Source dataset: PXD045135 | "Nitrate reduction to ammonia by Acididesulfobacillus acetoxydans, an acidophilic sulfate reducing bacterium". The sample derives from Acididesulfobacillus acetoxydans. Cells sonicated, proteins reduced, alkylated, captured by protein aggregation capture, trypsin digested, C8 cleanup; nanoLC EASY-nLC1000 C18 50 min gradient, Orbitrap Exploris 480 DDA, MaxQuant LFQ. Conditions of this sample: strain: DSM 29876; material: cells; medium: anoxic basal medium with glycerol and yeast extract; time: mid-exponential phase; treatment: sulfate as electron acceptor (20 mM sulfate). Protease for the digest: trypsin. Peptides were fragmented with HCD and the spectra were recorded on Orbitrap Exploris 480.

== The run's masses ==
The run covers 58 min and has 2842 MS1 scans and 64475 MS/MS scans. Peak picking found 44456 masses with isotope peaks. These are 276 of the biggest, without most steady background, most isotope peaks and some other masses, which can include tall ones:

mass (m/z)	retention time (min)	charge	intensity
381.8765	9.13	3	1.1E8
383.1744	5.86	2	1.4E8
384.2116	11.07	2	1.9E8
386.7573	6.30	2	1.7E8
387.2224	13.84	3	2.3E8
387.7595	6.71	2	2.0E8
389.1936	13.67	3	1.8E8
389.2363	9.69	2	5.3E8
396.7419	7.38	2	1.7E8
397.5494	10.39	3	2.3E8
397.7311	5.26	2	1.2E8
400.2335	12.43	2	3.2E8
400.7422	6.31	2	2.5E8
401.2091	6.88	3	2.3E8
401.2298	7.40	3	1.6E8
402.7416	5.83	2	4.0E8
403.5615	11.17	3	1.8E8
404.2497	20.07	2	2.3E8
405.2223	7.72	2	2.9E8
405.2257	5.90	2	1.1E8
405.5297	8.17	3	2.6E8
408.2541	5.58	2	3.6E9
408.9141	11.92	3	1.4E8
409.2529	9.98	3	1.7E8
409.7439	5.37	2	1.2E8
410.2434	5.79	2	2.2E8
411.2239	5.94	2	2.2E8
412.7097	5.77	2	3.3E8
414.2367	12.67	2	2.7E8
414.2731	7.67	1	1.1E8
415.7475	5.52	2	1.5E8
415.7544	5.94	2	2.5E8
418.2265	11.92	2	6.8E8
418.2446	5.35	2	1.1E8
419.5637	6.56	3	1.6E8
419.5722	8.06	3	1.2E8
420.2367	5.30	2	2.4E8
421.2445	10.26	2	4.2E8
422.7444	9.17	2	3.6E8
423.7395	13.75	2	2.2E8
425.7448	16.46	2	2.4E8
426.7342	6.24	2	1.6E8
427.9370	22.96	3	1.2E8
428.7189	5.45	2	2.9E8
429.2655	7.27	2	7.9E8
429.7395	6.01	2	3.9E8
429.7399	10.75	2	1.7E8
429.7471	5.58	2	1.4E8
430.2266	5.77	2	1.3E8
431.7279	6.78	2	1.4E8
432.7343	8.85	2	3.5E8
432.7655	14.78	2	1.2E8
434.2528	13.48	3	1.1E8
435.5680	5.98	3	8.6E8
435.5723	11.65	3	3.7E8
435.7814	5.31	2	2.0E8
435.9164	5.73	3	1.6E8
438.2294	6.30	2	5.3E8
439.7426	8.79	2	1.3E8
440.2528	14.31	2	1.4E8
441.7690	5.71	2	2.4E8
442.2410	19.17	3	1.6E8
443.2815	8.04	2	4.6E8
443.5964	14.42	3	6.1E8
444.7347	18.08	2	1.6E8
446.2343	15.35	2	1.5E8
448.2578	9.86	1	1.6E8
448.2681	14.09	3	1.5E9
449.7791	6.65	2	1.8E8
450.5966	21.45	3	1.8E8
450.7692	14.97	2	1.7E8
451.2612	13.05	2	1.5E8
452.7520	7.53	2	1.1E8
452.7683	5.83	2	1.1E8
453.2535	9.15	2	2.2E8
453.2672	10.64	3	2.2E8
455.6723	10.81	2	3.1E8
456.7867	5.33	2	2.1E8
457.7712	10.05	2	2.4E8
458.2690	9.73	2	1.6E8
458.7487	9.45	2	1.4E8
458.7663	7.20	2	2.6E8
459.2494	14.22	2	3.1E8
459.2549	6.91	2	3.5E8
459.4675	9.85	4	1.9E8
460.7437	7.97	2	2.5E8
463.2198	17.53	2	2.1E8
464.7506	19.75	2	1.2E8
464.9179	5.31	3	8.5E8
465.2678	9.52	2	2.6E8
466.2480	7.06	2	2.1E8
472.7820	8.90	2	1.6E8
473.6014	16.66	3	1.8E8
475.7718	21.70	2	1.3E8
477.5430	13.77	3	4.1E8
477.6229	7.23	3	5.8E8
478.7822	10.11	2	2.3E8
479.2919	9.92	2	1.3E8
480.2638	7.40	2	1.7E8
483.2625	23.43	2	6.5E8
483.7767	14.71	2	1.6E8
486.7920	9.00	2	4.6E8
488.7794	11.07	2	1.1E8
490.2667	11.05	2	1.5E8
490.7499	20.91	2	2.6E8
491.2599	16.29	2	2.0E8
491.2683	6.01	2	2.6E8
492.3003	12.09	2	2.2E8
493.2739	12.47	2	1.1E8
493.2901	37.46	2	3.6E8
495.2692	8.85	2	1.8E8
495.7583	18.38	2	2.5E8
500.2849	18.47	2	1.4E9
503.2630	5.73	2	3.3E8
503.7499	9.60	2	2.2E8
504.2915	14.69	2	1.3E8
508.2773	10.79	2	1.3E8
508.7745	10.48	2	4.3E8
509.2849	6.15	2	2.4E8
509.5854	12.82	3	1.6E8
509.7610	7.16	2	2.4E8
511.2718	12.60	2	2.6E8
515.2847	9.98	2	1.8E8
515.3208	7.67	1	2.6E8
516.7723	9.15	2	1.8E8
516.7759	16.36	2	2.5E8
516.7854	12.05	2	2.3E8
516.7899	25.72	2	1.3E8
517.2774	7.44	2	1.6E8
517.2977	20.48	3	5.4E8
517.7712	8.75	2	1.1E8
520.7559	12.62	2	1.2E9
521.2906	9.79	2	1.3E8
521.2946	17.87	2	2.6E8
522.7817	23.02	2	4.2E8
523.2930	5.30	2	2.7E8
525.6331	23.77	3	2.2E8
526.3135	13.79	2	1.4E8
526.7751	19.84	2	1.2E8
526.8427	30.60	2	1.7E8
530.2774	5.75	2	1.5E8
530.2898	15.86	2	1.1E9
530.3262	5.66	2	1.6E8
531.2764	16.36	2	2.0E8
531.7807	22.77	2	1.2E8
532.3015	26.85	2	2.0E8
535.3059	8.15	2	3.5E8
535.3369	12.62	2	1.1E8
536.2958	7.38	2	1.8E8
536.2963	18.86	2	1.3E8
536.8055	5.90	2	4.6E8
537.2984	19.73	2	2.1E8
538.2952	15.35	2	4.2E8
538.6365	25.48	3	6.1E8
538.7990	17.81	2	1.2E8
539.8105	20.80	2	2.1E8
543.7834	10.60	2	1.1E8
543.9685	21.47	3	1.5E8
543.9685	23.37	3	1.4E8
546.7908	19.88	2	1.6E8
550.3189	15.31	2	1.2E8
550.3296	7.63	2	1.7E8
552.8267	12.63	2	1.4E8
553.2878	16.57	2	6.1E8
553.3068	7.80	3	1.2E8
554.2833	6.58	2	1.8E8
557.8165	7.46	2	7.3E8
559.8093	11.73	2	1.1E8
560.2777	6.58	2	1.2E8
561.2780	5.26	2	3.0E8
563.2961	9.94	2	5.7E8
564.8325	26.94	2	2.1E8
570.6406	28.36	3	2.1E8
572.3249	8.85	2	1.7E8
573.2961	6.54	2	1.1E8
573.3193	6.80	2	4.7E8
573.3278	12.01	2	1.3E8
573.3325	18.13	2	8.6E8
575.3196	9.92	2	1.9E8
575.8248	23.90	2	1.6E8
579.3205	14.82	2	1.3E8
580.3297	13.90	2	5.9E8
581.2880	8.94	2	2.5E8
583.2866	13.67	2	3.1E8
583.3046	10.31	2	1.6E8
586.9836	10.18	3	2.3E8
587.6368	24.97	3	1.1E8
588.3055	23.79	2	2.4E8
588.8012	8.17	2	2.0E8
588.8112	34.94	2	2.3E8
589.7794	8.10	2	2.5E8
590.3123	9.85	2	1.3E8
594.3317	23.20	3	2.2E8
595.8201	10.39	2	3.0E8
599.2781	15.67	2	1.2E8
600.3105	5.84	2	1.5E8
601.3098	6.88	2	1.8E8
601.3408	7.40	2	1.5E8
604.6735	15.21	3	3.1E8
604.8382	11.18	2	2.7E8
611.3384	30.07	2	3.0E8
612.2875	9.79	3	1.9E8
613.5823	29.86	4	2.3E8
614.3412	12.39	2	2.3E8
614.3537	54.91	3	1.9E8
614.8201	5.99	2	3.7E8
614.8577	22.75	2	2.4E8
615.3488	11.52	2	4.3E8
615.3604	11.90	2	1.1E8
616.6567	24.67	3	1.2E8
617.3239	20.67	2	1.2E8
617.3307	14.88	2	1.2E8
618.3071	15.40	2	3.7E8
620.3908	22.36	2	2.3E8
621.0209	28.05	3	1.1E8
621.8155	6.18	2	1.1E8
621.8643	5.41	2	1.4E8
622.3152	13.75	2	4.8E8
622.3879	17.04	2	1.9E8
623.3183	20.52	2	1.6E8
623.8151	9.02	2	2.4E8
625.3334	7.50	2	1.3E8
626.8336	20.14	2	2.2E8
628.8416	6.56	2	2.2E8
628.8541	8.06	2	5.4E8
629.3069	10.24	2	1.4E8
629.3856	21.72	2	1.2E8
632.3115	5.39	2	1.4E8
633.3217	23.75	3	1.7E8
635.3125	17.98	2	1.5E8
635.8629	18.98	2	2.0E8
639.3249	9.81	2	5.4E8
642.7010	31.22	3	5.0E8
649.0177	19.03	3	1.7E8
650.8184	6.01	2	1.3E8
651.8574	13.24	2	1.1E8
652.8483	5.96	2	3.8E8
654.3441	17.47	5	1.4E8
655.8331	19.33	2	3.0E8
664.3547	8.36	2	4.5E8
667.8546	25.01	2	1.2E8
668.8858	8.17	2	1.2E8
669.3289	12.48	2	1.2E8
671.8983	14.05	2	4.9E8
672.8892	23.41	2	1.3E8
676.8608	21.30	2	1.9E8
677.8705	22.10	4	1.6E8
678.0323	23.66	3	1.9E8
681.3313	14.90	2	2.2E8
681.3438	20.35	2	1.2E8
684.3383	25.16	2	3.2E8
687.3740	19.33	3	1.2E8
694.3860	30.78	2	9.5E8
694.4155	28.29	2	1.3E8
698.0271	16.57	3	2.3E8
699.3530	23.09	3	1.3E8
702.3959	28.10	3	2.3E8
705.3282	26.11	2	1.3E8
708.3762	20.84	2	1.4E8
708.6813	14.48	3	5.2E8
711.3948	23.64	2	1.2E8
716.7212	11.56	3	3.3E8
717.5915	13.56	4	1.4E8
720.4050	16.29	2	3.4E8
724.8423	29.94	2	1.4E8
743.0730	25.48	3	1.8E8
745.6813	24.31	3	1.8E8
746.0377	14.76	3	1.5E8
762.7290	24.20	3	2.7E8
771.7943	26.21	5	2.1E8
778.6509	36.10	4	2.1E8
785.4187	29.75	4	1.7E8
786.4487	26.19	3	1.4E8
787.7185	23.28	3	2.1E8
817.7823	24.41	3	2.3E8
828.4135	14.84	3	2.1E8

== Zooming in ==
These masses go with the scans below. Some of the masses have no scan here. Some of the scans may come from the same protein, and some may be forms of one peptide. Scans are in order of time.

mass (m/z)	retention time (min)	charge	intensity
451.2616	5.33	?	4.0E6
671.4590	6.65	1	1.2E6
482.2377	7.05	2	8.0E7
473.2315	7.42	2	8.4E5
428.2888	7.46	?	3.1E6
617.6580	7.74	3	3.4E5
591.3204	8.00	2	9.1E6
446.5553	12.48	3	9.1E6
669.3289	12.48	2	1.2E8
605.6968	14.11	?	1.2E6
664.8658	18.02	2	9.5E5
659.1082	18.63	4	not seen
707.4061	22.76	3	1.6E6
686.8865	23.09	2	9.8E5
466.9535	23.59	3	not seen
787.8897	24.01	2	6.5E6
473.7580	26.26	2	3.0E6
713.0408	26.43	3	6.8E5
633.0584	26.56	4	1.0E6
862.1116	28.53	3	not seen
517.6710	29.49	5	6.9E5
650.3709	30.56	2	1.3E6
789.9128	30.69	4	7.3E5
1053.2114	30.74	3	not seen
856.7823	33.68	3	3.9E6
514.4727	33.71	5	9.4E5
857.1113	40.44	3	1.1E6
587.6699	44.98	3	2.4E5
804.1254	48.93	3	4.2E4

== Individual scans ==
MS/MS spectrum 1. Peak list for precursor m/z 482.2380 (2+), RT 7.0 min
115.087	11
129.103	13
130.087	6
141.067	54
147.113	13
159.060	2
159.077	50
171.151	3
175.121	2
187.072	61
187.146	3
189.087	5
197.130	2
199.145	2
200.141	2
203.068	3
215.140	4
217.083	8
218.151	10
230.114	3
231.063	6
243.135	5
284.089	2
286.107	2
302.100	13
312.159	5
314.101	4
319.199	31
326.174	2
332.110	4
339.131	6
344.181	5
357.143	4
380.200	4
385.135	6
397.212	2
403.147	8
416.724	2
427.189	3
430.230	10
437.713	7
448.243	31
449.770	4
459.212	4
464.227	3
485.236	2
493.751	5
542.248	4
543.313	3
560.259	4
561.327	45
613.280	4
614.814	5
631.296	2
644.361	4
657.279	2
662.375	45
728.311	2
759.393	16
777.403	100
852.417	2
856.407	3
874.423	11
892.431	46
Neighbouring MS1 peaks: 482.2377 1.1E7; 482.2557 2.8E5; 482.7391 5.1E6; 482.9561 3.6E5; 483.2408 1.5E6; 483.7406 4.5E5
Ion assignments: 147.11 [y1 +K], 218.15 [y2 +A], 319.20 [y3 +T], 448.24 [y4 +E], 561.33 [y5 +L], 662.38 [y6 +T], 777.40 [y7 +D], 892.43 [y8 +D], 187.07 [b2 +AD], 302.10 [b3 +D], 403.15 [b4 +T], 129.10 [y1-H2O], 130.09 [y1-NH3], 200.14 [y2-H2O], 430.23 [y4-H2O], 543.31 [y5-H2O], 644.36 [y6-H2O], 759.39 [y7-H2O], 380.20 [y7-H2O 2+], 874.42 [y8-H2O], 437.71 [y8-H2O 2+], 284.09 [b3-H2O], 385.14 [b4-H2O], 728.31 [b7-H2O], 159.08 [a2], 187.15 [internal TL-CO], 189.09 [internal DT-CO], 197.13 [internal TL-H2O], 203.07 [internal DD-CO], 215.14 [internal TL], 217.08 [internal DT], 231.06 [internal DD], 243.14 [internal LE], 314.10 [internal DDT-H2O], 326.17 [internal TLE-H2O], 332.11 [internal DDT], 344.18 [internal TLE], 459.21 [internal DTLE]
Possible identities: {"ADDTLETAK": "99%"}
Source protein: Adenylate kinase (adk, A0A8S0WEI5)

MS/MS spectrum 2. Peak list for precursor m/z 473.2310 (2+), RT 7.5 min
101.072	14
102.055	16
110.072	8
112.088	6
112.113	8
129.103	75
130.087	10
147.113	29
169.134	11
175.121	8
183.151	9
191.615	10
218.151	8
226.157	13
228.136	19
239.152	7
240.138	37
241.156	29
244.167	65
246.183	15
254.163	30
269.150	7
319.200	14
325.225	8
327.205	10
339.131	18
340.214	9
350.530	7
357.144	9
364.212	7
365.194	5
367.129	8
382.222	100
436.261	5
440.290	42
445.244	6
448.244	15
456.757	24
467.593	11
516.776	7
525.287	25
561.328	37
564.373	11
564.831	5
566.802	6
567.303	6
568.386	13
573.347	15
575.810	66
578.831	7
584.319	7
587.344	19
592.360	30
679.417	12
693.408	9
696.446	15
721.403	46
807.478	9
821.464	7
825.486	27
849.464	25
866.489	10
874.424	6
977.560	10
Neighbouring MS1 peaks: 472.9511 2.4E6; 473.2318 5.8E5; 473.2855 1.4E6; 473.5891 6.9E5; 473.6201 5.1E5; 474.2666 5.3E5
Ion assignments: 147.11 [y1 +K], 218.15 [y2 +A], 319.20 [y3 +T], 448.24 [y4 +E], 561.33 [y5 +L], 874.42 [y8 +DDT(-h2o)], 129.10 [y1-H2O], 130.09 [y1-NH3], 367.13 [b4-H2O], 102.06 [immonium E]
Possible identities: {"ADDT(-h2o)LETAK": "15%", "AD(-h2o)DTLETAK": "10%", "ADD(-h2o)TLETAK": "10%", "none of these": "65%"}
Same sequence; the site is what is uncertain.
Source protein: Adenylate kinase (adk, A0A8S0WEI5), if the peptide is right

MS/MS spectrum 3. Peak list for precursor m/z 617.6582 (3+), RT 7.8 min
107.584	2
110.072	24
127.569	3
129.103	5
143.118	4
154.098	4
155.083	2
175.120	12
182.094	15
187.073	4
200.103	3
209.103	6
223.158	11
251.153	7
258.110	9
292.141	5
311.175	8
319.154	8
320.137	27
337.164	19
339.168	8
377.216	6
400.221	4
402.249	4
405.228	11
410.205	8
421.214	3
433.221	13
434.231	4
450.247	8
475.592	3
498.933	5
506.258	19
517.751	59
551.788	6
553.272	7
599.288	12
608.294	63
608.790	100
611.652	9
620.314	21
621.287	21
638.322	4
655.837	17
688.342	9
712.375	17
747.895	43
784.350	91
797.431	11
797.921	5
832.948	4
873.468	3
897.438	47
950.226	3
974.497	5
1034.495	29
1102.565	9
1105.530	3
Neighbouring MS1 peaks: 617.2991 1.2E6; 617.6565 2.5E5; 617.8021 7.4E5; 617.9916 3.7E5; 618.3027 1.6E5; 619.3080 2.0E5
Ion assignments: 175.12 [y1 +R], 402.25 [y3 +QV], 688.34 [y6 +GND], 873.47 [y8 +GK], 974.50 [y9 +T], 1102.57 [y11 +GA], 551.79 [y11 2+], 620.31 [y12 2+ +H], 655.84 [y13 2+ +A], 712.38 [y14 2+ +I], 747.90 [y15 2+ +A], 797.43 [y16 2+ +V], 832.95 [y17 2+ +A], 187.07 [b2 +EG], 258.11 [b3 +A], 339.17 [b4-H2O], 410.21 [b5-H2O], 611.65 [precursor-H2O 3+], 110.07 [immonium H]
Possible identities: {"EGAVAIAHGATGKGNDQVR": "99%"}
Source protein: Argininosuccinate synthase (argG, A0A8S0VW08)
Probably co-isolated: QAHIYDETTR/2 at m/z 617.30, with 200.10 [b2], 337.16 [b3], 377.22 [y3], 450.25 [b4], 506.26 [y4], 621.29 [y5], 784.35 [y6], 897.44 [y7], 1034.50 [y8], 1105.53 [y9]

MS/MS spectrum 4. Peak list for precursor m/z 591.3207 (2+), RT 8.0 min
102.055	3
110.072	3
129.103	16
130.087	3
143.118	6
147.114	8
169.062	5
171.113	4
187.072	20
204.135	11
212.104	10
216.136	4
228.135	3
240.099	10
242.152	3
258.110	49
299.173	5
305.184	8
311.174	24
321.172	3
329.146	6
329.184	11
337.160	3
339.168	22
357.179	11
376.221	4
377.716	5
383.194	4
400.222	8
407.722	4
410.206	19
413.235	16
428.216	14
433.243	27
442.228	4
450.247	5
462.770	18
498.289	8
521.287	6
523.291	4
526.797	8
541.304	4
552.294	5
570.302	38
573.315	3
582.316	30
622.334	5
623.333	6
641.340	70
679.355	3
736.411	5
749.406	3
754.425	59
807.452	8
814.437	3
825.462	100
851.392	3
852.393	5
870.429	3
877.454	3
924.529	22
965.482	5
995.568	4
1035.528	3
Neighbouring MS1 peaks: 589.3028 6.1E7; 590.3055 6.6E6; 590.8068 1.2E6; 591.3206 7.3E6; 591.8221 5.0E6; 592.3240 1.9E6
Compared with scan 3, this peptide measures about 669.33 Da lighter. The peaks in common include that scan's b2 and b3. Shifted by that mass, divided by the ion's charge: scan 3's y8 to 204.14 (y2 here), y11 to 433.24 (y5 here), y13 2+ to 321.17 (y7 2+ here), y14 2+ to 377.72 (y8 2+ here), y15 2+ to 413.24 (y9 2+ here).
Ion assignments: 147.11 [y1 +K], 204.14 [y2 +G], 305.18 [y3 +T], 376.22 [y4 +A], 433.24 [y5 +G], 570.30 [y6 +H], 641.34 [y7 +A], 321.17 [y7 2+], 754.43 [y8 +I], 377.72 [y8 2+], 825.46 [y9 +A], 413.24 [y9 2+], 924.53 [y10 +V], 462.77 [y10 2+], 995.57 [y11 +A], 498.29 [y11 2+], 526.80 [y12 2+ +G], 187.07 [b2 +EG], 258.11 [b3 +A], 357.18 [b4 +V], 428.22 [b5 +A], 541.30 [b6 +I], 877.45 [b10], 1035.53 [b12 +TG], 129.10 [y1-H2O], 130.09 [y1-NH3], 552.29 [y6-H2O], 623.33 [y7-H2O], 736.41 [y8-H2O], 807.45 [y9-H2O], 169.06 [b2-H2O], 240.10 [b3-H2O], 339.17 [b4-H2O], 410.21 [b5-H2O], 523.29 [b6-H2O], 102.06 [a1], 329.18 [a4], 400.22 [a5], 582.32 [precursor-H2O 2+], 143.12 [internal AV-CO], 171.11 [internal AV], 228.14 [internal GAV], 242.15 [internal AVA], 299.17 [internal GAVA], 110.07 [immonium H]
Possible identities: {"EGAVAIAHGATGK": "99%"}
Source protein: Argininosuccinate synthase (argG, A0A8S0VW08)

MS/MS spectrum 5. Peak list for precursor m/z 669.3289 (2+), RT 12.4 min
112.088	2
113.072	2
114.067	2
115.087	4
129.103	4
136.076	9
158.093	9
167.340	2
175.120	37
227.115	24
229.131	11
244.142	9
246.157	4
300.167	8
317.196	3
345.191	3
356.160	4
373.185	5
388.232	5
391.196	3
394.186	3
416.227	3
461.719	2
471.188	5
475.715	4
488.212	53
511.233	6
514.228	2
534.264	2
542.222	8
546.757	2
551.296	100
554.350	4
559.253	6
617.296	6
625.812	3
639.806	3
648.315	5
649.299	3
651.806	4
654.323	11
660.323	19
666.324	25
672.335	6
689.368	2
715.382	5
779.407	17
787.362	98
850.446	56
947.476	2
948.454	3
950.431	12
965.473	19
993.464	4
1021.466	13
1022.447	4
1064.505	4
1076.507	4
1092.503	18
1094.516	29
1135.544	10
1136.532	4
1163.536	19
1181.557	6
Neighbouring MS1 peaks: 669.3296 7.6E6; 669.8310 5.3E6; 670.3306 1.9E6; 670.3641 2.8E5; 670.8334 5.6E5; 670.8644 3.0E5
Ion assignments: 175.12 [y1 +R], 246.16 [y2 +A], 317.20 [y3 +A], 388.23 [y4 +A], 551.30 [y5 +Y], 666.32 [y6 +D], 779.41 [y7 +I], 850.45 [y8 +A], 965.47 [y9 +D], 1094.52 [y10 +E], 625.81 [y11 2+ +R], 244.14 [b2 +SR], 373.19 [b3 +E], 488.21 [b4 +D], 559.25 [b5 +A], 672.34 [b6 +I], 787.36 [b7 +D], 394.19 [b7 2+], 950.43 [b8 +Y], 475.72 [b8 2+], 1021.47 [b9 +A], 511.23 [b9 2+], 1092.50 [b10 +A], 546.76 [b10 2+], 1163.54 [b11 +A], 158.09 [y1-NH3], 229.13 [y2-NH3], 300.17 [y3-NH3], 534.26 [y5-NH3], 648.32 [y6-H2O], 649.30 [y6-NH3], 948.45 [y9-NH3], 1076.51 [y10-H2O], 617.30 [y11-NH3 2+], 227.12 [b2-NH3], 356.16 [b3-NH3], 471.19 [b4-NH3], 542.22 [b5-NH3], 654.32 [b6-H2O], 345.19 [a3], 993.46 [a9], 1064.51 [a10], 1135.54 [a11], 660.32 [precursor-H2O 2+], 112.09 [immonium R-NH3], 136.08 [immonium Y]
Possible identities: {"SREDAIDYAAAR": "99%"}
Source protein: Argininosuccinate synthase (argG, A0A8S0VW08)

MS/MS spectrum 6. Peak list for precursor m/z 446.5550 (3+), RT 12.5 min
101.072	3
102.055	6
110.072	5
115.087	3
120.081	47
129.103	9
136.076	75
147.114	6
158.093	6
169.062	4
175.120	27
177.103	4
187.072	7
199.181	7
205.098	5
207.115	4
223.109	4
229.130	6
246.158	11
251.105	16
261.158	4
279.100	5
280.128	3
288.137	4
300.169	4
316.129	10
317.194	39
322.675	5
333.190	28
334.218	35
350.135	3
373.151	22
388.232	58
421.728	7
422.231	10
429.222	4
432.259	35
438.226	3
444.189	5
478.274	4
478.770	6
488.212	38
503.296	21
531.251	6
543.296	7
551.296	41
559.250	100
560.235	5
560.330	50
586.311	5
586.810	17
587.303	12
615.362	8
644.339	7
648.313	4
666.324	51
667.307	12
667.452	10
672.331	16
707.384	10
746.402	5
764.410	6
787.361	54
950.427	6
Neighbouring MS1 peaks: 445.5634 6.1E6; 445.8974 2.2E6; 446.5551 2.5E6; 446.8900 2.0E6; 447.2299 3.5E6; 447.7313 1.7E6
The same neutral mass as scan 5, in a different charge state and at about the same time. Shared peaks include that scan's b7, b8, y1, y2, y3, y4, y5 and y6.
Ion assignments: 175.12 [y1 +R], 246.16 [y2 +A], 317.19 [y3 +A], 388.23 [y4 +A], 551.30 [y5 +Y], 666.32 [y6 +D], 488.21 [b4], 559.25 [b5 +A], 280.13 [b5 2+], 672.33 [b6 +I], 787.36 [b7 +D], 950.43 [b8 +Y], 158.09 [y1-NH3], 229.13 [y2-NH3], 300.17 [y3-NH3], 648.31 [y6-H2O], 531.25 [a5], 644.34 [a6], 251.11 [internal DY-CO], 279.10 [internal DY], 350.14 [internal DYA], 102.06 [immonium E], 136.08 [immonium Y]
Possible identities: {"SREDAIDYAAAR": "99%"}
Source protein: Argininosuccinate synthase (argG, A0A8S0VW08)
Probably co-isolated: EGFGAVSAR/2 at m/z 447.23, with 187.07 [b2], 333.19 [y3], 432.26 [y4], 503.30 [y5], 707.38 [y7], 764.41 [y8]

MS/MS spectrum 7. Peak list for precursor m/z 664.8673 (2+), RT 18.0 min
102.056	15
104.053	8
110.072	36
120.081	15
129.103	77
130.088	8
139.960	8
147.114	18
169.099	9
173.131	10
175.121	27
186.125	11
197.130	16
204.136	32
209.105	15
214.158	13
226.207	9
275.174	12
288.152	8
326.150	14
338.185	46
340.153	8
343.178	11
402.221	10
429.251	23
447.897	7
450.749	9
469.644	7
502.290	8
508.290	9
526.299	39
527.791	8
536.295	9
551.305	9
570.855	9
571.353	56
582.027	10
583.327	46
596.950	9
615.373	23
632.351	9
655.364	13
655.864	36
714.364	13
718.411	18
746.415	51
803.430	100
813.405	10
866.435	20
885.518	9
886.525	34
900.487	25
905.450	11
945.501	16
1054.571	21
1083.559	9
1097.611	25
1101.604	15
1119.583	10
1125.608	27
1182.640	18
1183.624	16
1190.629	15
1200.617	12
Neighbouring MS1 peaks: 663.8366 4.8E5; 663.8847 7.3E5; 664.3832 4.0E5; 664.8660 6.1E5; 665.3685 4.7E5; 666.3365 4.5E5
Ion assignments: 147.11 [y1 +K], 204.14 [y2 +G], 275.17 [y3 +A], 429.25 [y5 +PG], 526.30 [y6 +P], 583.33 [y7 +G], 714.36 [y8 +M], 288.15 [b2 +MR], 502.29 [b4 +TI], 615.37 [b5 +L], 746.42 [b6 +M], 803.43 [b7 +G], 402.22 [b7 2+], 900.49 [b8 +P], 450.75 [b8 2+], 1054.57 [b10 +PG], 527.79 [b10 2+], 1125.61 [b11 +A], 1182.64 [b12 +G], 129.10 [y1-H2O], 130.09 [y1-NH3], 186.13 [y2-H2O], 1097.61 [a11], 655.86 [precursor-H2O 2+], 104.05 [immonium M]
Possible identities: {"MRTILMGPPGAGK": "99%"}
Source protein: Adenylate kinase (adk, A0A8S0WEI5)

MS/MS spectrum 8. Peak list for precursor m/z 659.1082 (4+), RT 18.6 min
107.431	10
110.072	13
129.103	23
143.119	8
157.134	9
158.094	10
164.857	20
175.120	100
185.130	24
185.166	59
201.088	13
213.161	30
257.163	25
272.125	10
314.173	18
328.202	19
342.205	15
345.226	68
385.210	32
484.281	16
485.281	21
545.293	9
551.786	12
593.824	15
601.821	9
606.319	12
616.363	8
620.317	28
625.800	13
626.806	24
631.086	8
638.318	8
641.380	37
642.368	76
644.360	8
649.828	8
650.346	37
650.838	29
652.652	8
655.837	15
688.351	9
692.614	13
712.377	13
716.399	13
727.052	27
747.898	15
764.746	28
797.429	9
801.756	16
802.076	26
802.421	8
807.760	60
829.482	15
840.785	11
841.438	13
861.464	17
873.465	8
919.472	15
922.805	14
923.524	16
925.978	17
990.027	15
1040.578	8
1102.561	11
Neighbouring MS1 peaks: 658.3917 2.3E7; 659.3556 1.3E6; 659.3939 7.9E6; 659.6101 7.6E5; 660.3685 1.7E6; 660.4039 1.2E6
Relative to scan 3, the neutral mass is about 782.45 Da heavier. Shared peaks include scan 3's y8, y11, y11 2+, y12 2+, y13 2+, y14 2+, y15 2+ and y16 2+. Shifted by that mass: scan 3's b3 to 1040.58 (b10 here).
Ion assignments: 175.12 [y1 +R], 688.35 [y6], 873.47 [y8 +GK], 1102.56 [y11 +GAT], 551.79 [y11 2+], 620.32 [y12 2+ +H], 655.84 [y13 2+ +A], 712.38 [y14 2+ +I], 747.90 [y15 2+ +A], 797.43 [y16 2+ +V], 861.46 [y18 2+ +GA], 925.98 [y19 2+ +E], 990.03 [y20 2+ +K], 727.05 [y22 3+ +AE], 764.75 [y23 3+ +I], 807.76 [y24 3+ +E], 840.79 [y25 3+ +V], 213.16 [b2 +LV], 342.21 [b3 +E], 1040.58 [b10], 158.09 [y1-NH3], 257.16 [y2-NH3], 185.17 [a2], 157.13 [internal IA-CO], 185.13 [internal IA], 201.09 [internal AE], 314.17 [internal EIA], 110.07 [immonium H]
Possible identities: {"LVEIAEKEGAVAIAHGATGKGNDQVR": "99%"}
Source protein: Argininosuccinate synthase (argG, A0A8S0VW08)

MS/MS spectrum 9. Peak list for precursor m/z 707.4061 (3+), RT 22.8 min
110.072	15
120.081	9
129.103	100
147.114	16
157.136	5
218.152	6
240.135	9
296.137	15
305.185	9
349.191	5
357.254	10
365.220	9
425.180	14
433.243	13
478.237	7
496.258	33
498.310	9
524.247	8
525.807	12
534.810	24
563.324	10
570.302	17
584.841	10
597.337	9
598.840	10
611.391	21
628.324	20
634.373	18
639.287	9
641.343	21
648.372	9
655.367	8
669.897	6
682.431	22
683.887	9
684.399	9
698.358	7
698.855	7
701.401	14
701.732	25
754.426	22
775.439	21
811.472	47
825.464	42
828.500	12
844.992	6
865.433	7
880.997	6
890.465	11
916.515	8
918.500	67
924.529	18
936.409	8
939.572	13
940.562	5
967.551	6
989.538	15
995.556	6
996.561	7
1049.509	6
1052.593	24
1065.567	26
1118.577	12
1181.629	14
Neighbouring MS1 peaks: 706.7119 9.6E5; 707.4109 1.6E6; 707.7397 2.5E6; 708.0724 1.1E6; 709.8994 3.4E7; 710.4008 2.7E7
Relative to scan 4, this peptide measures about 938.57 Da heavier. The peaks in common include that scan's y3, y5, y6, y7, y8, y9, y10 and y11.
Ion assignments: 147.11 [y1 +K], 305.19 [y3 +TG], 433.24 [y5 +GA], 570.30 [y6 +H], 641.34 [y7 +A], 754.43 [y8 +I], 825.46 [y9 +A], 924.53 [y10 +V], 995.56 [y11 +A], 1052.59 [y12 +G], 1181.63 [y13 +E], 655.37 [y14 2+ +K], 498.31 [b4], 611.39 [b5 +I], 682.43 [b6 +A], 811.47 [b7 +E], 939.57 [b8 +K], 534.81 [b9 2+ +E], 563.32 [b10 2+ +G], 598.84 [b11 2+ +A], 648.37 [b12 2+ +V], 683.89 [b13 2+ +A], 129.10 [y1-H2O], 525.81 [b9-H2O 2+], 701.40 [precursor-H2O 3+], 701.73 [precursor-NH3 3+], 110.07 [immonium H], 996.56 [y11 13C]
Possible identities: {"RLVEIAEKEGAVAIAHGATGK": "99%"}
Source protein: Argininosuccinate synthase (argG, A0A8S0VW08)
Probably co-isolated: TGHEVDPAEIFAK/2 at m/z 707.35, with 218.15 [y2], 296.14 [b3], 365.22 [y3], 425.18 [b4], 524.25 [b5], 775.44 [y7], 890.47 [y8], 936.41 [b9], 989.54 [y9], 1118.58 [y10]

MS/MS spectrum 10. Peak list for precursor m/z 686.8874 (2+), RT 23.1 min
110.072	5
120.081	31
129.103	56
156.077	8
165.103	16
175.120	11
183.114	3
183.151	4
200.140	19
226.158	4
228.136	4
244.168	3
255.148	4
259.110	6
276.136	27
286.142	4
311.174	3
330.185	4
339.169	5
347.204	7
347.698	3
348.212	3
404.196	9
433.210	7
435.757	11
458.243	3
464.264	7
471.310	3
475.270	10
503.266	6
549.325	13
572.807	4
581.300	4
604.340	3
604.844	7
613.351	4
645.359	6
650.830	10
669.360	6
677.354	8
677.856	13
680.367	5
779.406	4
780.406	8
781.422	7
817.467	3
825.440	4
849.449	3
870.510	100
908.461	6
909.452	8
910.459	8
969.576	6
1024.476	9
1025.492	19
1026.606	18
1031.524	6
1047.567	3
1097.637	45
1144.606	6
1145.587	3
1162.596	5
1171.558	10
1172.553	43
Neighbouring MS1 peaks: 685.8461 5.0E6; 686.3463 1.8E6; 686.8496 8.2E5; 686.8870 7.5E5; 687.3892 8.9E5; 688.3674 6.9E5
Ion assignments: nothing assigned
Possible identities: unassigned

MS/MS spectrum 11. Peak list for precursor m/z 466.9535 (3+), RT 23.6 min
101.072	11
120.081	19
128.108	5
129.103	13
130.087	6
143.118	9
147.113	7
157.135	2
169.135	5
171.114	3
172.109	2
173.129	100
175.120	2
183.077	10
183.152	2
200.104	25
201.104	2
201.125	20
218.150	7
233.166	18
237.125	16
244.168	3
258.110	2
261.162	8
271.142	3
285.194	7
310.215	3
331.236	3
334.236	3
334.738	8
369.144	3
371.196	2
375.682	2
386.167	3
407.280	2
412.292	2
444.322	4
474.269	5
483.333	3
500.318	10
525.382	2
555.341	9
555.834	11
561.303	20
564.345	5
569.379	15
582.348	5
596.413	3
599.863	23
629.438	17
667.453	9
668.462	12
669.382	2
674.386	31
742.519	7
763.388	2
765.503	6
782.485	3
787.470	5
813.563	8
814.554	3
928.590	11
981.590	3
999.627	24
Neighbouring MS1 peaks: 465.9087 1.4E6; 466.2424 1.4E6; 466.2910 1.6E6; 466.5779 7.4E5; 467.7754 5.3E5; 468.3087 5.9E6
Ion assignments: 147.11 [y1 +K], 218.15 [y2 +A], 331.24 [y3 +L], 444.32 [y4 +I], 629.44 [y6 +GK], 742.52 [y7 +L], 813.56 [y8 +A], 407.28 [y8 2+], 928.59 [y9 +D], 999.63 [y10 +A], 500.32 [y10 2+], 564.35 [y11 2+ +Q], 599.86 [y12 2+ +A], 201.13 [b2 +TV], 129.10 [y1-H2O], 130.09 [y1-NH3], 555.34 [y11-H2O 2+], 555.83 [y11-NH3 2+], 582.35 [b12-H2O 2+], 173.13 [a2], 244.17 [a3], 143.12 [internal VA-CO], 171.11 [internal VA], 172.11 [internal AQ-CO], 200.10 [internal AQ], 258.11 [internal ADA], 271.14 [internal AQA], 371.20 [internal ADAL], 386.17 [internal AQAD], 412.29 [internal LGKI], 101.07 [immonium Q]
Possible identities: {"TVAQADALGKILAK": "99%"}
Source protein: Adenylate kinase (adk, A0A8S0WEI5)
Probably co-isolated: FLISEAVR/2 at m/z 467.77, with 175.12 [y1], 261.16 [b2], 474.27 [y4], 561.30 [y5], 674.39 [y6], 787.47 [y7]

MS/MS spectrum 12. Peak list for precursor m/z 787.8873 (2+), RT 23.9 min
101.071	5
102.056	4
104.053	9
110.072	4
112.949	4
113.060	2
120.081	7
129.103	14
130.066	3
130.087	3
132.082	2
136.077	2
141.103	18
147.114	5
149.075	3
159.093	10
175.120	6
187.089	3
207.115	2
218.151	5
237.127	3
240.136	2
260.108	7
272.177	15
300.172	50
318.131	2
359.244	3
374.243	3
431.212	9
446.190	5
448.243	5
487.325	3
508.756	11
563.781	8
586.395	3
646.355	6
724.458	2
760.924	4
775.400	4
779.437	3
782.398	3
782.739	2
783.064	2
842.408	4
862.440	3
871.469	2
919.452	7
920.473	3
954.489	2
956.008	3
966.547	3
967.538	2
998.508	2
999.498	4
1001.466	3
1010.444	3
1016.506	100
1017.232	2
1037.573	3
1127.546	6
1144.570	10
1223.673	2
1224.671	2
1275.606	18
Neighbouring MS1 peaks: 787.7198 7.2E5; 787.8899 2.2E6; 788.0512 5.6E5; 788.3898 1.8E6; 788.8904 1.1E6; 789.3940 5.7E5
Ion assignments: 175.12 [y1 +R], 359.24 [y3 +AI], 646.36 [y6 +SAE], 775.40 [y7 +E], 919.45 [y9 +GS], 1016.51 [y10 +P], 508.76 [y10 2+], 1144.57 [y11 +Q], 1275.61 [y12 +M], 300.17 [b2 +IW], 431.21 [b3 +M], 1127.55 [y11-NH3], 563.78 [y11-H2O 2+], 272.18 [a2], 260.11 [internal MQ], 318.13 [internal WM], 446.19 [internal WMQ], 101.07 [immonium Q], 102.06 [immonium E], 104.05 [immonium M], 159.09 [immonium W]
Possible identities: {"IWMQPGSESAEAIR": "99%"}
Source protein: CoA binding domain protein (DEACI_1961, A0A8S0Y2W5)
Probably co-isolated: FSEKNESGMQWADQHVIGVAK/3 at m/z 787.72, with 147.11 [y1], 218.15 [y2], 374.24 [y4], 487.33 [y5], 586.40 [y6], 966.55 [y9], 1037.57 [y10]

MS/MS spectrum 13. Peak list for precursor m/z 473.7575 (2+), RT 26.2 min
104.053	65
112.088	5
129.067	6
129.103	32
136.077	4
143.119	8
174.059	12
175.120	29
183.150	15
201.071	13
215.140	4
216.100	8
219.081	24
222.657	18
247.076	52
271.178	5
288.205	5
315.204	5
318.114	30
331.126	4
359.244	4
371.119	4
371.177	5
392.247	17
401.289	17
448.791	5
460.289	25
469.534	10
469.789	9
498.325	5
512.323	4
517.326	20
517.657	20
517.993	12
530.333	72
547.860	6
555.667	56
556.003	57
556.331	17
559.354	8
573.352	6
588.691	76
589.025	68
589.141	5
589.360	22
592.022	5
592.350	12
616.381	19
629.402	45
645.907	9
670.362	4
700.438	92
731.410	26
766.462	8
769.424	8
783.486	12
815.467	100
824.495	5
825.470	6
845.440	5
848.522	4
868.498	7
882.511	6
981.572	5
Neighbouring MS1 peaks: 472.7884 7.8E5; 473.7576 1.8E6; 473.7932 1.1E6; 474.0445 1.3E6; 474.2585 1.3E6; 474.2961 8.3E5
Ion assignments: 175.12 [y1 +R], 288.21 [y2 +L], 401.29 [y3 +L], 530.33 [y4 +E], 629.40 [y5 +V], 315.20 [y5 2+], 700.44 [y6 +A], 815.47 [y7 +D], 247.08 [b2 +MD], 318.11 [b3 +A], 271.18 [y2-NH3], 512.32 [y4-H2O], 219.08 [a2], 104.05 [immonium M], 112.09 [immonium R-NH3]
Possible identities: {"MDAVELLR": "99%"}
Source protein: Ferric uptake regulator family (DEACI_0218, A0A8S0XCX5)

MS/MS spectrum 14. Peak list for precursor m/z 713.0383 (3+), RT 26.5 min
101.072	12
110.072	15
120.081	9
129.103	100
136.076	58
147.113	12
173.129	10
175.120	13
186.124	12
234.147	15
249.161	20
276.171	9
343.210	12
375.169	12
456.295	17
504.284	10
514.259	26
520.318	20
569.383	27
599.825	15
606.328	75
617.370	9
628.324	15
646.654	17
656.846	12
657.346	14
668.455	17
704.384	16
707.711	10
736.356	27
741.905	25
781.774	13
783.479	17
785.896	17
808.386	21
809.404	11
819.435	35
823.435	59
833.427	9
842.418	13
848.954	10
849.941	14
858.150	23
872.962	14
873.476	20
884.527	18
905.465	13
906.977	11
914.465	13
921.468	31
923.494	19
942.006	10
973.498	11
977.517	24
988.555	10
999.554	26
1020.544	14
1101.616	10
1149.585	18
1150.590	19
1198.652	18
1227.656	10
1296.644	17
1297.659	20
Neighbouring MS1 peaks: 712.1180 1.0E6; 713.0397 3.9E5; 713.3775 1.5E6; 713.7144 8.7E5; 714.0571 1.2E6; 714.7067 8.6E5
Ion assignments: 175.12 [y1 +R], 973.50 [y8], 1198.65 [y10 +PK], 599.83 [y10 2+], 656.85 [y11 2+ +N], 741.91 [y13 2+ +GI], 823.44 [y14 2+ +Y], 872.96 [y15 2+ +V], 923.49 [y16 2+ +T], 842.42 [y7-H2O], 704.38 [y12-H2O 2+], 375.17 [b4-H2O], 101.07 [a2], 136.08 [immonium Y], 657.35 [y11 2+ 13C]
Possible identities: {"AGYTVYGINPKLQEIEGER": "90%"}
Source protein: CoA binding domain protein (DEACI_1961, A0A8S0Y2W5)
Probably co-isolated: KFEVLSDPFQSK/2 at m/z 712.87, with 147.11 [y1], 234.15 [y2], 276.17 [b2], 504.28 [b4], 606.33 [y5], 617.37 [b5], 808.39 [y7], 819.44 [b7], 921.47 [y8], 1020.54 [y9], 1149.59 [y10]

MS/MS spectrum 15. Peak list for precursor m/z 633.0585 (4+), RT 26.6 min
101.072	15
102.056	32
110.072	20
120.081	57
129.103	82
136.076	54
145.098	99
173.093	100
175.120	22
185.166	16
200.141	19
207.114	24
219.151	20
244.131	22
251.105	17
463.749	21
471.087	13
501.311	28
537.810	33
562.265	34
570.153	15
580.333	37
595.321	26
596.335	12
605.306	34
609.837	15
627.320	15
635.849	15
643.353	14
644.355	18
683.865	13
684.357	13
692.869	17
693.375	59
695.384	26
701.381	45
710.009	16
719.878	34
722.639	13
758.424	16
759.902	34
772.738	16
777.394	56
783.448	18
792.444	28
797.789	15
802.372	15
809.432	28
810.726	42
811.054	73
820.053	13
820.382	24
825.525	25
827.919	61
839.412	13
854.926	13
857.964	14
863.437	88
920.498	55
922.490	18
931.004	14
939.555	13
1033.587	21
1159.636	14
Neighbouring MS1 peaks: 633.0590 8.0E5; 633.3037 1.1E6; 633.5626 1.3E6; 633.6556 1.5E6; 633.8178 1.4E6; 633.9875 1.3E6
Ion assignments: 175.12 [y1 +R], 643.35 [y5], 463.75 [y7 2+ +PW], 802.37 [b14 2+], 200.14 [a2], 102.06 [immonium E], 110.07 [immonium H]
Possible identities: {"NLWHLSHEGGDLEDPWNEPKR": "60%", "none of these": "40%"}
Source protein: Argininosuccinate synthase (argG, A0A8S0VW08), if the peptide is right

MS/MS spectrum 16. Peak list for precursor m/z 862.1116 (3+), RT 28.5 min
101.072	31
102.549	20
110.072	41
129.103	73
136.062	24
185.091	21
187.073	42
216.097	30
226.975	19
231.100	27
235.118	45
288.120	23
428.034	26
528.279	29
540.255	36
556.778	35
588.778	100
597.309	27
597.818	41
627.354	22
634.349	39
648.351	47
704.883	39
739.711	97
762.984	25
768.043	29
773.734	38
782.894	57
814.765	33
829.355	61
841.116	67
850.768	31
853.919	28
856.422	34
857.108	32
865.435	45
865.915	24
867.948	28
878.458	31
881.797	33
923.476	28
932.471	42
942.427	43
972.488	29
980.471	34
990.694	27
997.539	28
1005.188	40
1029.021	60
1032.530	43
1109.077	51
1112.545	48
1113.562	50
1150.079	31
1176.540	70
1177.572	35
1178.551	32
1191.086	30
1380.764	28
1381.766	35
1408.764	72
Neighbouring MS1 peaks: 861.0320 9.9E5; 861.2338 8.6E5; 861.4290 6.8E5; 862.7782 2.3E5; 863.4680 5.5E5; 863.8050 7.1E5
Ion assignments: 235.12 [y3 2+ +M(ox)FR], 829.36 [y7], 942.43 [y8 +I], 540.26 [y9 2+ +H], 1176.54 [y10 +P], 588.78 [y10 2+], 865.44 [y14 2+], 972.49 [y16 2+ +VD], 1029.02 [y17 2+ +L], 528.28 [b6], 648.35 [b12 2+], 1408.76 [b13 +I], 704.88 [b13 2+], 1112.55 [y10-CH4SO], 556.78 [y10-CH4SO 2+], 856.42 [precursor-NH3 3+], 101.07 [immonium Q], 110.07 [immonium H]
Possible identities: {"GTQAAVLVDRFHIPHISTGDM(ox)FR": "90%"}
Source protein: Adenylate kinase (adk, A0A8S0WEI5)

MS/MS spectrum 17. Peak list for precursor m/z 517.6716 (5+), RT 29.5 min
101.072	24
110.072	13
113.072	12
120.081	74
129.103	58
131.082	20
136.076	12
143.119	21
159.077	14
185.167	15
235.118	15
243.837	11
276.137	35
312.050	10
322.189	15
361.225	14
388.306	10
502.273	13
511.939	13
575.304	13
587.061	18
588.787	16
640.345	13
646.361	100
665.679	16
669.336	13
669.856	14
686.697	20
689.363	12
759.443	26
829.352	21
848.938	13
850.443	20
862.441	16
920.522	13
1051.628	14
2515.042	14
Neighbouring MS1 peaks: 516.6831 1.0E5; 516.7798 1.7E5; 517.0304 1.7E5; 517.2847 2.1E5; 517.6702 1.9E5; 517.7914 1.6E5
The same neutral mass as scan 16, at another charge. The peaks in common include scan 16's y3 2+, y7 and y10 2+.
Ion assignments: 322.19 [y2 +FR], 235.12 [y3 2+ +M(ox)], 829.35 [y7], 588.79 [y10 2+ +PHI], 159.08 [b2 +GT], 131.08 [a2], 101.07 [immonium Q], 110.07 [immonium H], 120.08 [immonium F]
Possible identities: {"GTQAAVLVDRFHIPHISTGDM(ox)FR": "60%", "none of these": "40%"}
Source protein: Adenylate kinase (adk, A0A8S0WEI5), if the peptide is right

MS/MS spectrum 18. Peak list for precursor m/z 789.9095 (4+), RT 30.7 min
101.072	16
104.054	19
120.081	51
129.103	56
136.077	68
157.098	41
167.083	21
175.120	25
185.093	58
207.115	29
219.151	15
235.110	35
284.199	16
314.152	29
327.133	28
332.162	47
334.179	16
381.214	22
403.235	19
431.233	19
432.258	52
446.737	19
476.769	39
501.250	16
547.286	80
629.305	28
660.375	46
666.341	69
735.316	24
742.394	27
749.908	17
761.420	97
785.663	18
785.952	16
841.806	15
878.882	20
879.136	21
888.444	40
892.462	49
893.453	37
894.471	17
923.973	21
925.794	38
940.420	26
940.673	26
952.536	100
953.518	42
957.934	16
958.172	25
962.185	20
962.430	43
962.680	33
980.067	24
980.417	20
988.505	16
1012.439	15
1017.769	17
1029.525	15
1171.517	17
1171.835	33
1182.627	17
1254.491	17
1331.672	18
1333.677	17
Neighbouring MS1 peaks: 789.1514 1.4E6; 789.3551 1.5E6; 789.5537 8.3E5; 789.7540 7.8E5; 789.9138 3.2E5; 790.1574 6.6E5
Ion assignments: 175.12 [y1 +R], 501.25 [y3 +YY], 629.31 [y4 +Q], 742.39 [y5 +I], 952.54 [y7 +PL], 476.77 [y7 2+], 1182.63 [y9 +TE], 749.91 [b14 2+], 888.44 [b16 2+ +YN], 923.97 [b17 2+ +A], 1029.53 [b19-H2O 2+], 785.66 [precursor-NH3 4+], 284.20 [internal LAV], 334.18 [internal AVY], 101.07 [immonium Q], 136.08 [immonium Y]
Possible identities: {"ADDTLETAKNRLAVYNAQTEPLIQYYR": "90%"}
Source protein: Adenylate kinase (adk, A0A8S0WEI5)

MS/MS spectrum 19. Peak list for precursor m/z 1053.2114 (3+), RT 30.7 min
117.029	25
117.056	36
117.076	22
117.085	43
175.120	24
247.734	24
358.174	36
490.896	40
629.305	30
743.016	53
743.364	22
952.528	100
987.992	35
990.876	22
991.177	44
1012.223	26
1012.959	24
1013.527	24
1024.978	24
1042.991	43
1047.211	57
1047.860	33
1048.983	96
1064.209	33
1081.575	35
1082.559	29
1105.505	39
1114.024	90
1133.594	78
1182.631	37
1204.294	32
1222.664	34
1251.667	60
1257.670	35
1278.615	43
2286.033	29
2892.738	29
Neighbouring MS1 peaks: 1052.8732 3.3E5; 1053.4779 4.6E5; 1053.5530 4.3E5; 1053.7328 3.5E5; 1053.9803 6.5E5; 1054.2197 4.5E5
Ion assignments: 175.12 [y1 +R], 629.31 [y4 +QYY], 952.53 [y7 +PLI], 1081.58 [y8 +E], 1182.63 [y9 +T], 987.99 [b18 2+], 1047.21 [precursor-NH3 3+]
Possible identities: {"ADDTLETAKNRLAVYNAQTEPLIQYYR selected as M+1": "60%", "none of these": "40%"}
Source protein: Adenylate kinase (adk, A0A8S0WEI5), if the peptide is right

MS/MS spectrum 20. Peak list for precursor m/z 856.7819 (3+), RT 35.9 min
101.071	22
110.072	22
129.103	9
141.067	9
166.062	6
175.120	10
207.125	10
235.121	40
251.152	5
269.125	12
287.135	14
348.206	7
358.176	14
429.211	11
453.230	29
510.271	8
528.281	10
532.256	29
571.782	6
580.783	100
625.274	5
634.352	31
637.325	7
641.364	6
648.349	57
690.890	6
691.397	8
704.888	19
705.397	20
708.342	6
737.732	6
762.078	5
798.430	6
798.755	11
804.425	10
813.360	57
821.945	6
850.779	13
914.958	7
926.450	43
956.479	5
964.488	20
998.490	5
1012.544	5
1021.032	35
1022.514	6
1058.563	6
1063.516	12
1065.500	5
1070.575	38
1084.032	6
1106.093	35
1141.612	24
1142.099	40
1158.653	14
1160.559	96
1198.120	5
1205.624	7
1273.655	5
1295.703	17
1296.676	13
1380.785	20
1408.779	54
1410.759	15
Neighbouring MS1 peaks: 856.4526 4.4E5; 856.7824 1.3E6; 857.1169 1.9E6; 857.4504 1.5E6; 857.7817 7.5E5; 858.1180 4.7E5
Relative to scan 16, the neutral mass is about 15.99 Da lighter. Shared peaks include scan 16's b6, b12 2+, b13 and b13 2+. Moved by the same mass, divided by the ion's charge: that scan's y7 to 813.36, y8 to 926.45, y9 2+ to 532.26, y10 to 1160.56, y10 2+ to 580.78.
Ion assignments: 175.12 [y1 +R], 453.23 [y3 +MF], 625.27 [y5 +GD], 813.36 [y7 +ST], 926.45 [y8 +I], 1063.52 [y9 +H], 532.26 [y9 2+], 1160.56 [y10 +P], 580.78 [y10 2+], 1273.66 [y11 +I], 637.33 [y11 2+], 914.96 [y15 2+], 964.49 [y16 2+ +V], 1021.03 [y17 2+ +L], 1070.58 [y18 2+ +V], 1106.09 [y19 2+ +A], 1141.61 [y20 2+ +A], 1205.62 [y21 2+ +Q], 287.14 [b3 +GTQ], 358.18 [b4 +A], 429.21 [b5 +A], 528.28 [b6 +V], 641.36 [b7 +L], 1158.65 [b11], 1295.70 [b12 +H], 648.35 [b12 2+], 1408.78 [b13 +I], 704.89 [b13 2+], 821.95 [b15 2+ +PH], 1058.56 [b20 2+], 571.78 [y10-H2O 2+], 141.07 [b2-H2O], 269.13 [b3-H2O], 510.27 [b6-H2O], 1380.79 [a13], 850.78 [precursor-H2O 3+], 207.13 [internal PH-CO], 235.12 [internal PH], 251.15 [internal HI], 348.21 [internal HIP], 101.07 [immonium Q], 110.07 [immonium H]
Possible identities: {"GTQAAVLVDRFHIPHISTGDMFR": "99%"}
Source protein: Adenylate kinase (adk, A0A8S0WEI5)

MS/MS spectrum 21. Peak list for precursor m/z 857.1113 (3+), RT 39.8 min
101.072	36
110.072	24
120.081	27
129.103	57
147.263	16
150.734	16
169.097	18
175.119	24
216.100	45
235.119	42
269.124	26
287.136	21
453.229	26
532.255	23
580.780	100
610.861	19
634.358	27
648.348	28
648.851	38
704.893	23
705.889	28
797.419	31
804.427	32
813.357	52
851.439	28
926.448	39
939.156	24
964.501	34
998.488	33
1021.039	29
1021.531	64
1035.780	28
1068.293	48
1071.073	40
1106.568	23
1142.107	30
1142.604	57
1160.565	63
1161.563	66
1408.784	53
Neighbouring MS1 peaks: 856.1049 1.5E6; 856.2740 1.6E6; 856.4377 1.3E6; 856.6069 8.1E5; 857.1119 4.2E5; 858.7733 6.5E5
Ion assignments: 175.12 [y1 +R], 453.23 [y3 +MF], 813.36 [y7], 926.45 [y8 +I], 532.26 [y9 2+ +H], 1160.57 [y10 +P], 580.78 [y10 2+], 964.50 [y16 2+], 1021.04 [y17 2+ +L], 287.14 [b3 +GTQ], 648.35 [b12 2+], 1408.78 [b13 +I], 704.89 [b13 2+], 269.12 [b3-H2O], 235.12 [internal PH], 101.07 [immonium Q], 110.07 [immonium H], 120.08 [immonium F], 648.85 [b12 2+ 13C], 1161.56 [y10 13C]
Possible identities: {"GTQAAVLVDRFHIPHISTGDMFR selected as M+1": "75%", "none of these": "25%"}
Source protein: Adenylate kinase (adk, A0A8S0WEI5), if the peptide is right

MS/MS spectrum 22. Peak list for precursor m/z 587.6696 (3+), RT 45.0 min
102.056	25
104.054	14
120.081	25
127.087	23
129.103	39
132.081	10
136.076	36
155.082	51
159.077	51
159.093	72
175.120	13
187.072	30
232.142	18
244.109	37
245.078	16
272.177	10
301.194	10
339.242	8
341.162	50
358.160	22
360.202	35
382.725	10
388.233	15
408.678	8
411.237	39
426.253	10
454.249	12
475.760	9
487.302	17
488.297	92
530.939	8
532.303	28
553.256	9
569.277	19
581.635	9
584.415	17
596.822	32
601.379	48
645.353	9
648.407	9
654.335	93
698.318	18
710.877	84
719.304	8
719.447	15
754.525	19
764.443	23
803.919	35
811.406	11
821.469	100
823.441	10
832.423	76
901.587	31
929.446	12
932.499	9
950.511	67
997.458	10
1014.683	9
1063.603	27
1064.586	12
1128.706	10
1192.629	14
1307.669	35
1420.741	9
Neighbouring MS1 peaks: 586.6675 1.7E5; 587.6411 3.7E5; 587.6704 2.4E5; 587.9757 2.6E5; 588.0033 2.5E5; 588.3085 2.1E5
Ion assignments: 584.42 [y5], 754.53 [y7 +GL], 901.59 [y8 +F], 1014.68 [y9 +L], 1128.71 [y10 +N], 187.07 [b2 +DA], 129.10 [y1-H2O], 159.08 [a2], 102.06 [immonium E], 120.08 [immonium F]
Possible identities: {"DAEGFINLFGLPLKVK": "90%"}
Source protein: Argininosuccinate synthase (argG, A0A8S0VW08)

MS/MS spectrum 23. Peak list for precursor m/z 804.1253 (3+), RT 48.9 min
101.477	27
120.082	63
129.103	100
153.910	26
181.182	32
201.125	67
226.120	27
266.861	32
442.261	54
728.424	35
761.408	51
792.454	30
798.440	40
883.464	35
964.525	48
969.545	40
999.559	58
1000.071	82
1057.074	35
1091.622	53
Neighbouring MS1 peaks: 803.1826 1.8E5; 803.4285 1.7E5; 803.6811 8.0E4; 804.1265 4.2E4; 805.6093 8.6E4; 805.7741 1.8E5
Ion assignments: nothing assigned
Possible identities: no peptide assigned

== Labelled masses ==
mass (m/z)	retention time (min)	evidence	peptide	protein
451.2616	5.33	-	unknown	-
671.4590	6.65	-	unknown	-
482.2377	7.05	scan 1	ADDTLETAK	adk
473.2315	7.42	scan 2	ADDT(-h2o)LETAK (only a guess)	adk, if the peptide is right
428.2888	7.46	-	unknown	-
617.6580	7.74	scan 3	EGAVAIAHGATGKGNDQVR	argG
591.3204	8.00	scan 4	EGAVAIAHGATGK	argG
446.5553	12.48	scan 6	SREDAIDYAAAR	argG
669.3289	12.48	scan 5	SREDAIDYAAAR	argG
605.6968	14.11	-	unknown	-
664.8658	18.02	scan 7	MRTILMGPPGAGK	adk
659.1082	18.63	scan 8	LVEIAEKEGAVAIAHGATGKGNDQVR	argG
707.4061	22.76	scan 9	RLVEIAEKEGAVAIAHGATGK	argG
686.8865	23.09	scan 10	unknown	-
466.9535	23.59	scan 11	TVAQADALGKILAK	adk
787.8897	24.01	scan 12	IWMQPGSESAEAIR	CoA binding domain protein (A0A8S0Y2W5)
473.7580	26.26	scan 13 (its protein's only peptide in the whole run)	MDAVELLR	Ferric uptake regulator family (A0A8S0XCX5) (rests on one peptide)
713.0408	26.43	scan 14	AGYTVYGINPKLQEIEGER	CoA binding domain protein (A0A8S0Y2W5)
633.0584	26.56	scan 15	NLWHLSHEGGDLEDPWNEPKR (uncertain)	argG, if the peptide is right
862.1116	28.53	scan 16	GTQAAVLVDRFHIPHISTGDM(ox)FR	adk
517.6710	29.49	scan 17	GTQAAVLVDRFHIPHISTGDM(ox)FR (uncertain)	adk, if the peptide is right
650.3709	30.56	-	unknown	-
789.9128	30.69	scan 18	ADDTLETAKNRLAVYNAQTEPLIQYYR	adk
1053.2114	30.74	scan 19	ADDTLETAKNRLAVYNAQTEPLIQYYR selected as M+1 (uncertain)	adk, if the peptide is right
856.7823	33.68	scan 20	GTQAAVLVDRFHIPHISTGDMFR	adk
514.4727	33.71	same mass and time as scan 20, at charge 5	GTQAAVLVDRFHIPHISTGDMFR	adk
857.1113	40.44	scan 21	GTQAAVLVDRFHIPHISTGDMFR selected as M+1 (uncertain)	adk, if the peptide is right
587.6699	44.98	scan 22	DAEGFINLFGLPLKVK	argG
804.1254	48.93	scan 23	unknown	-

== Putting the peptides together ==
- Scans 1, 7, 11, 16, 18 and 20: 5 peptides of Adenylate kinase (adk, A0A8S0WEI5). These scans cover residues 1-36, 89-102 and 161-187 of its 216 residues. Scans 2, 17, 19 and 21 may belong here too.
- Scans 3, 4, 5, 6, 8, 9 and 22: 6 peptides of Argininosuccinate synthase (argG, A0A8S0VW08). These scans cover residues 99-125, 150-161 and 376-391 of its 401 residues. Scan 15 may belong here too.
- Scans 12 and 14: 2 peptides of CoA binding domain protein (DEACI_1961, A0A8S0Y2W5). These scans cover residues 37-55 and 94-107 of its 132 residues.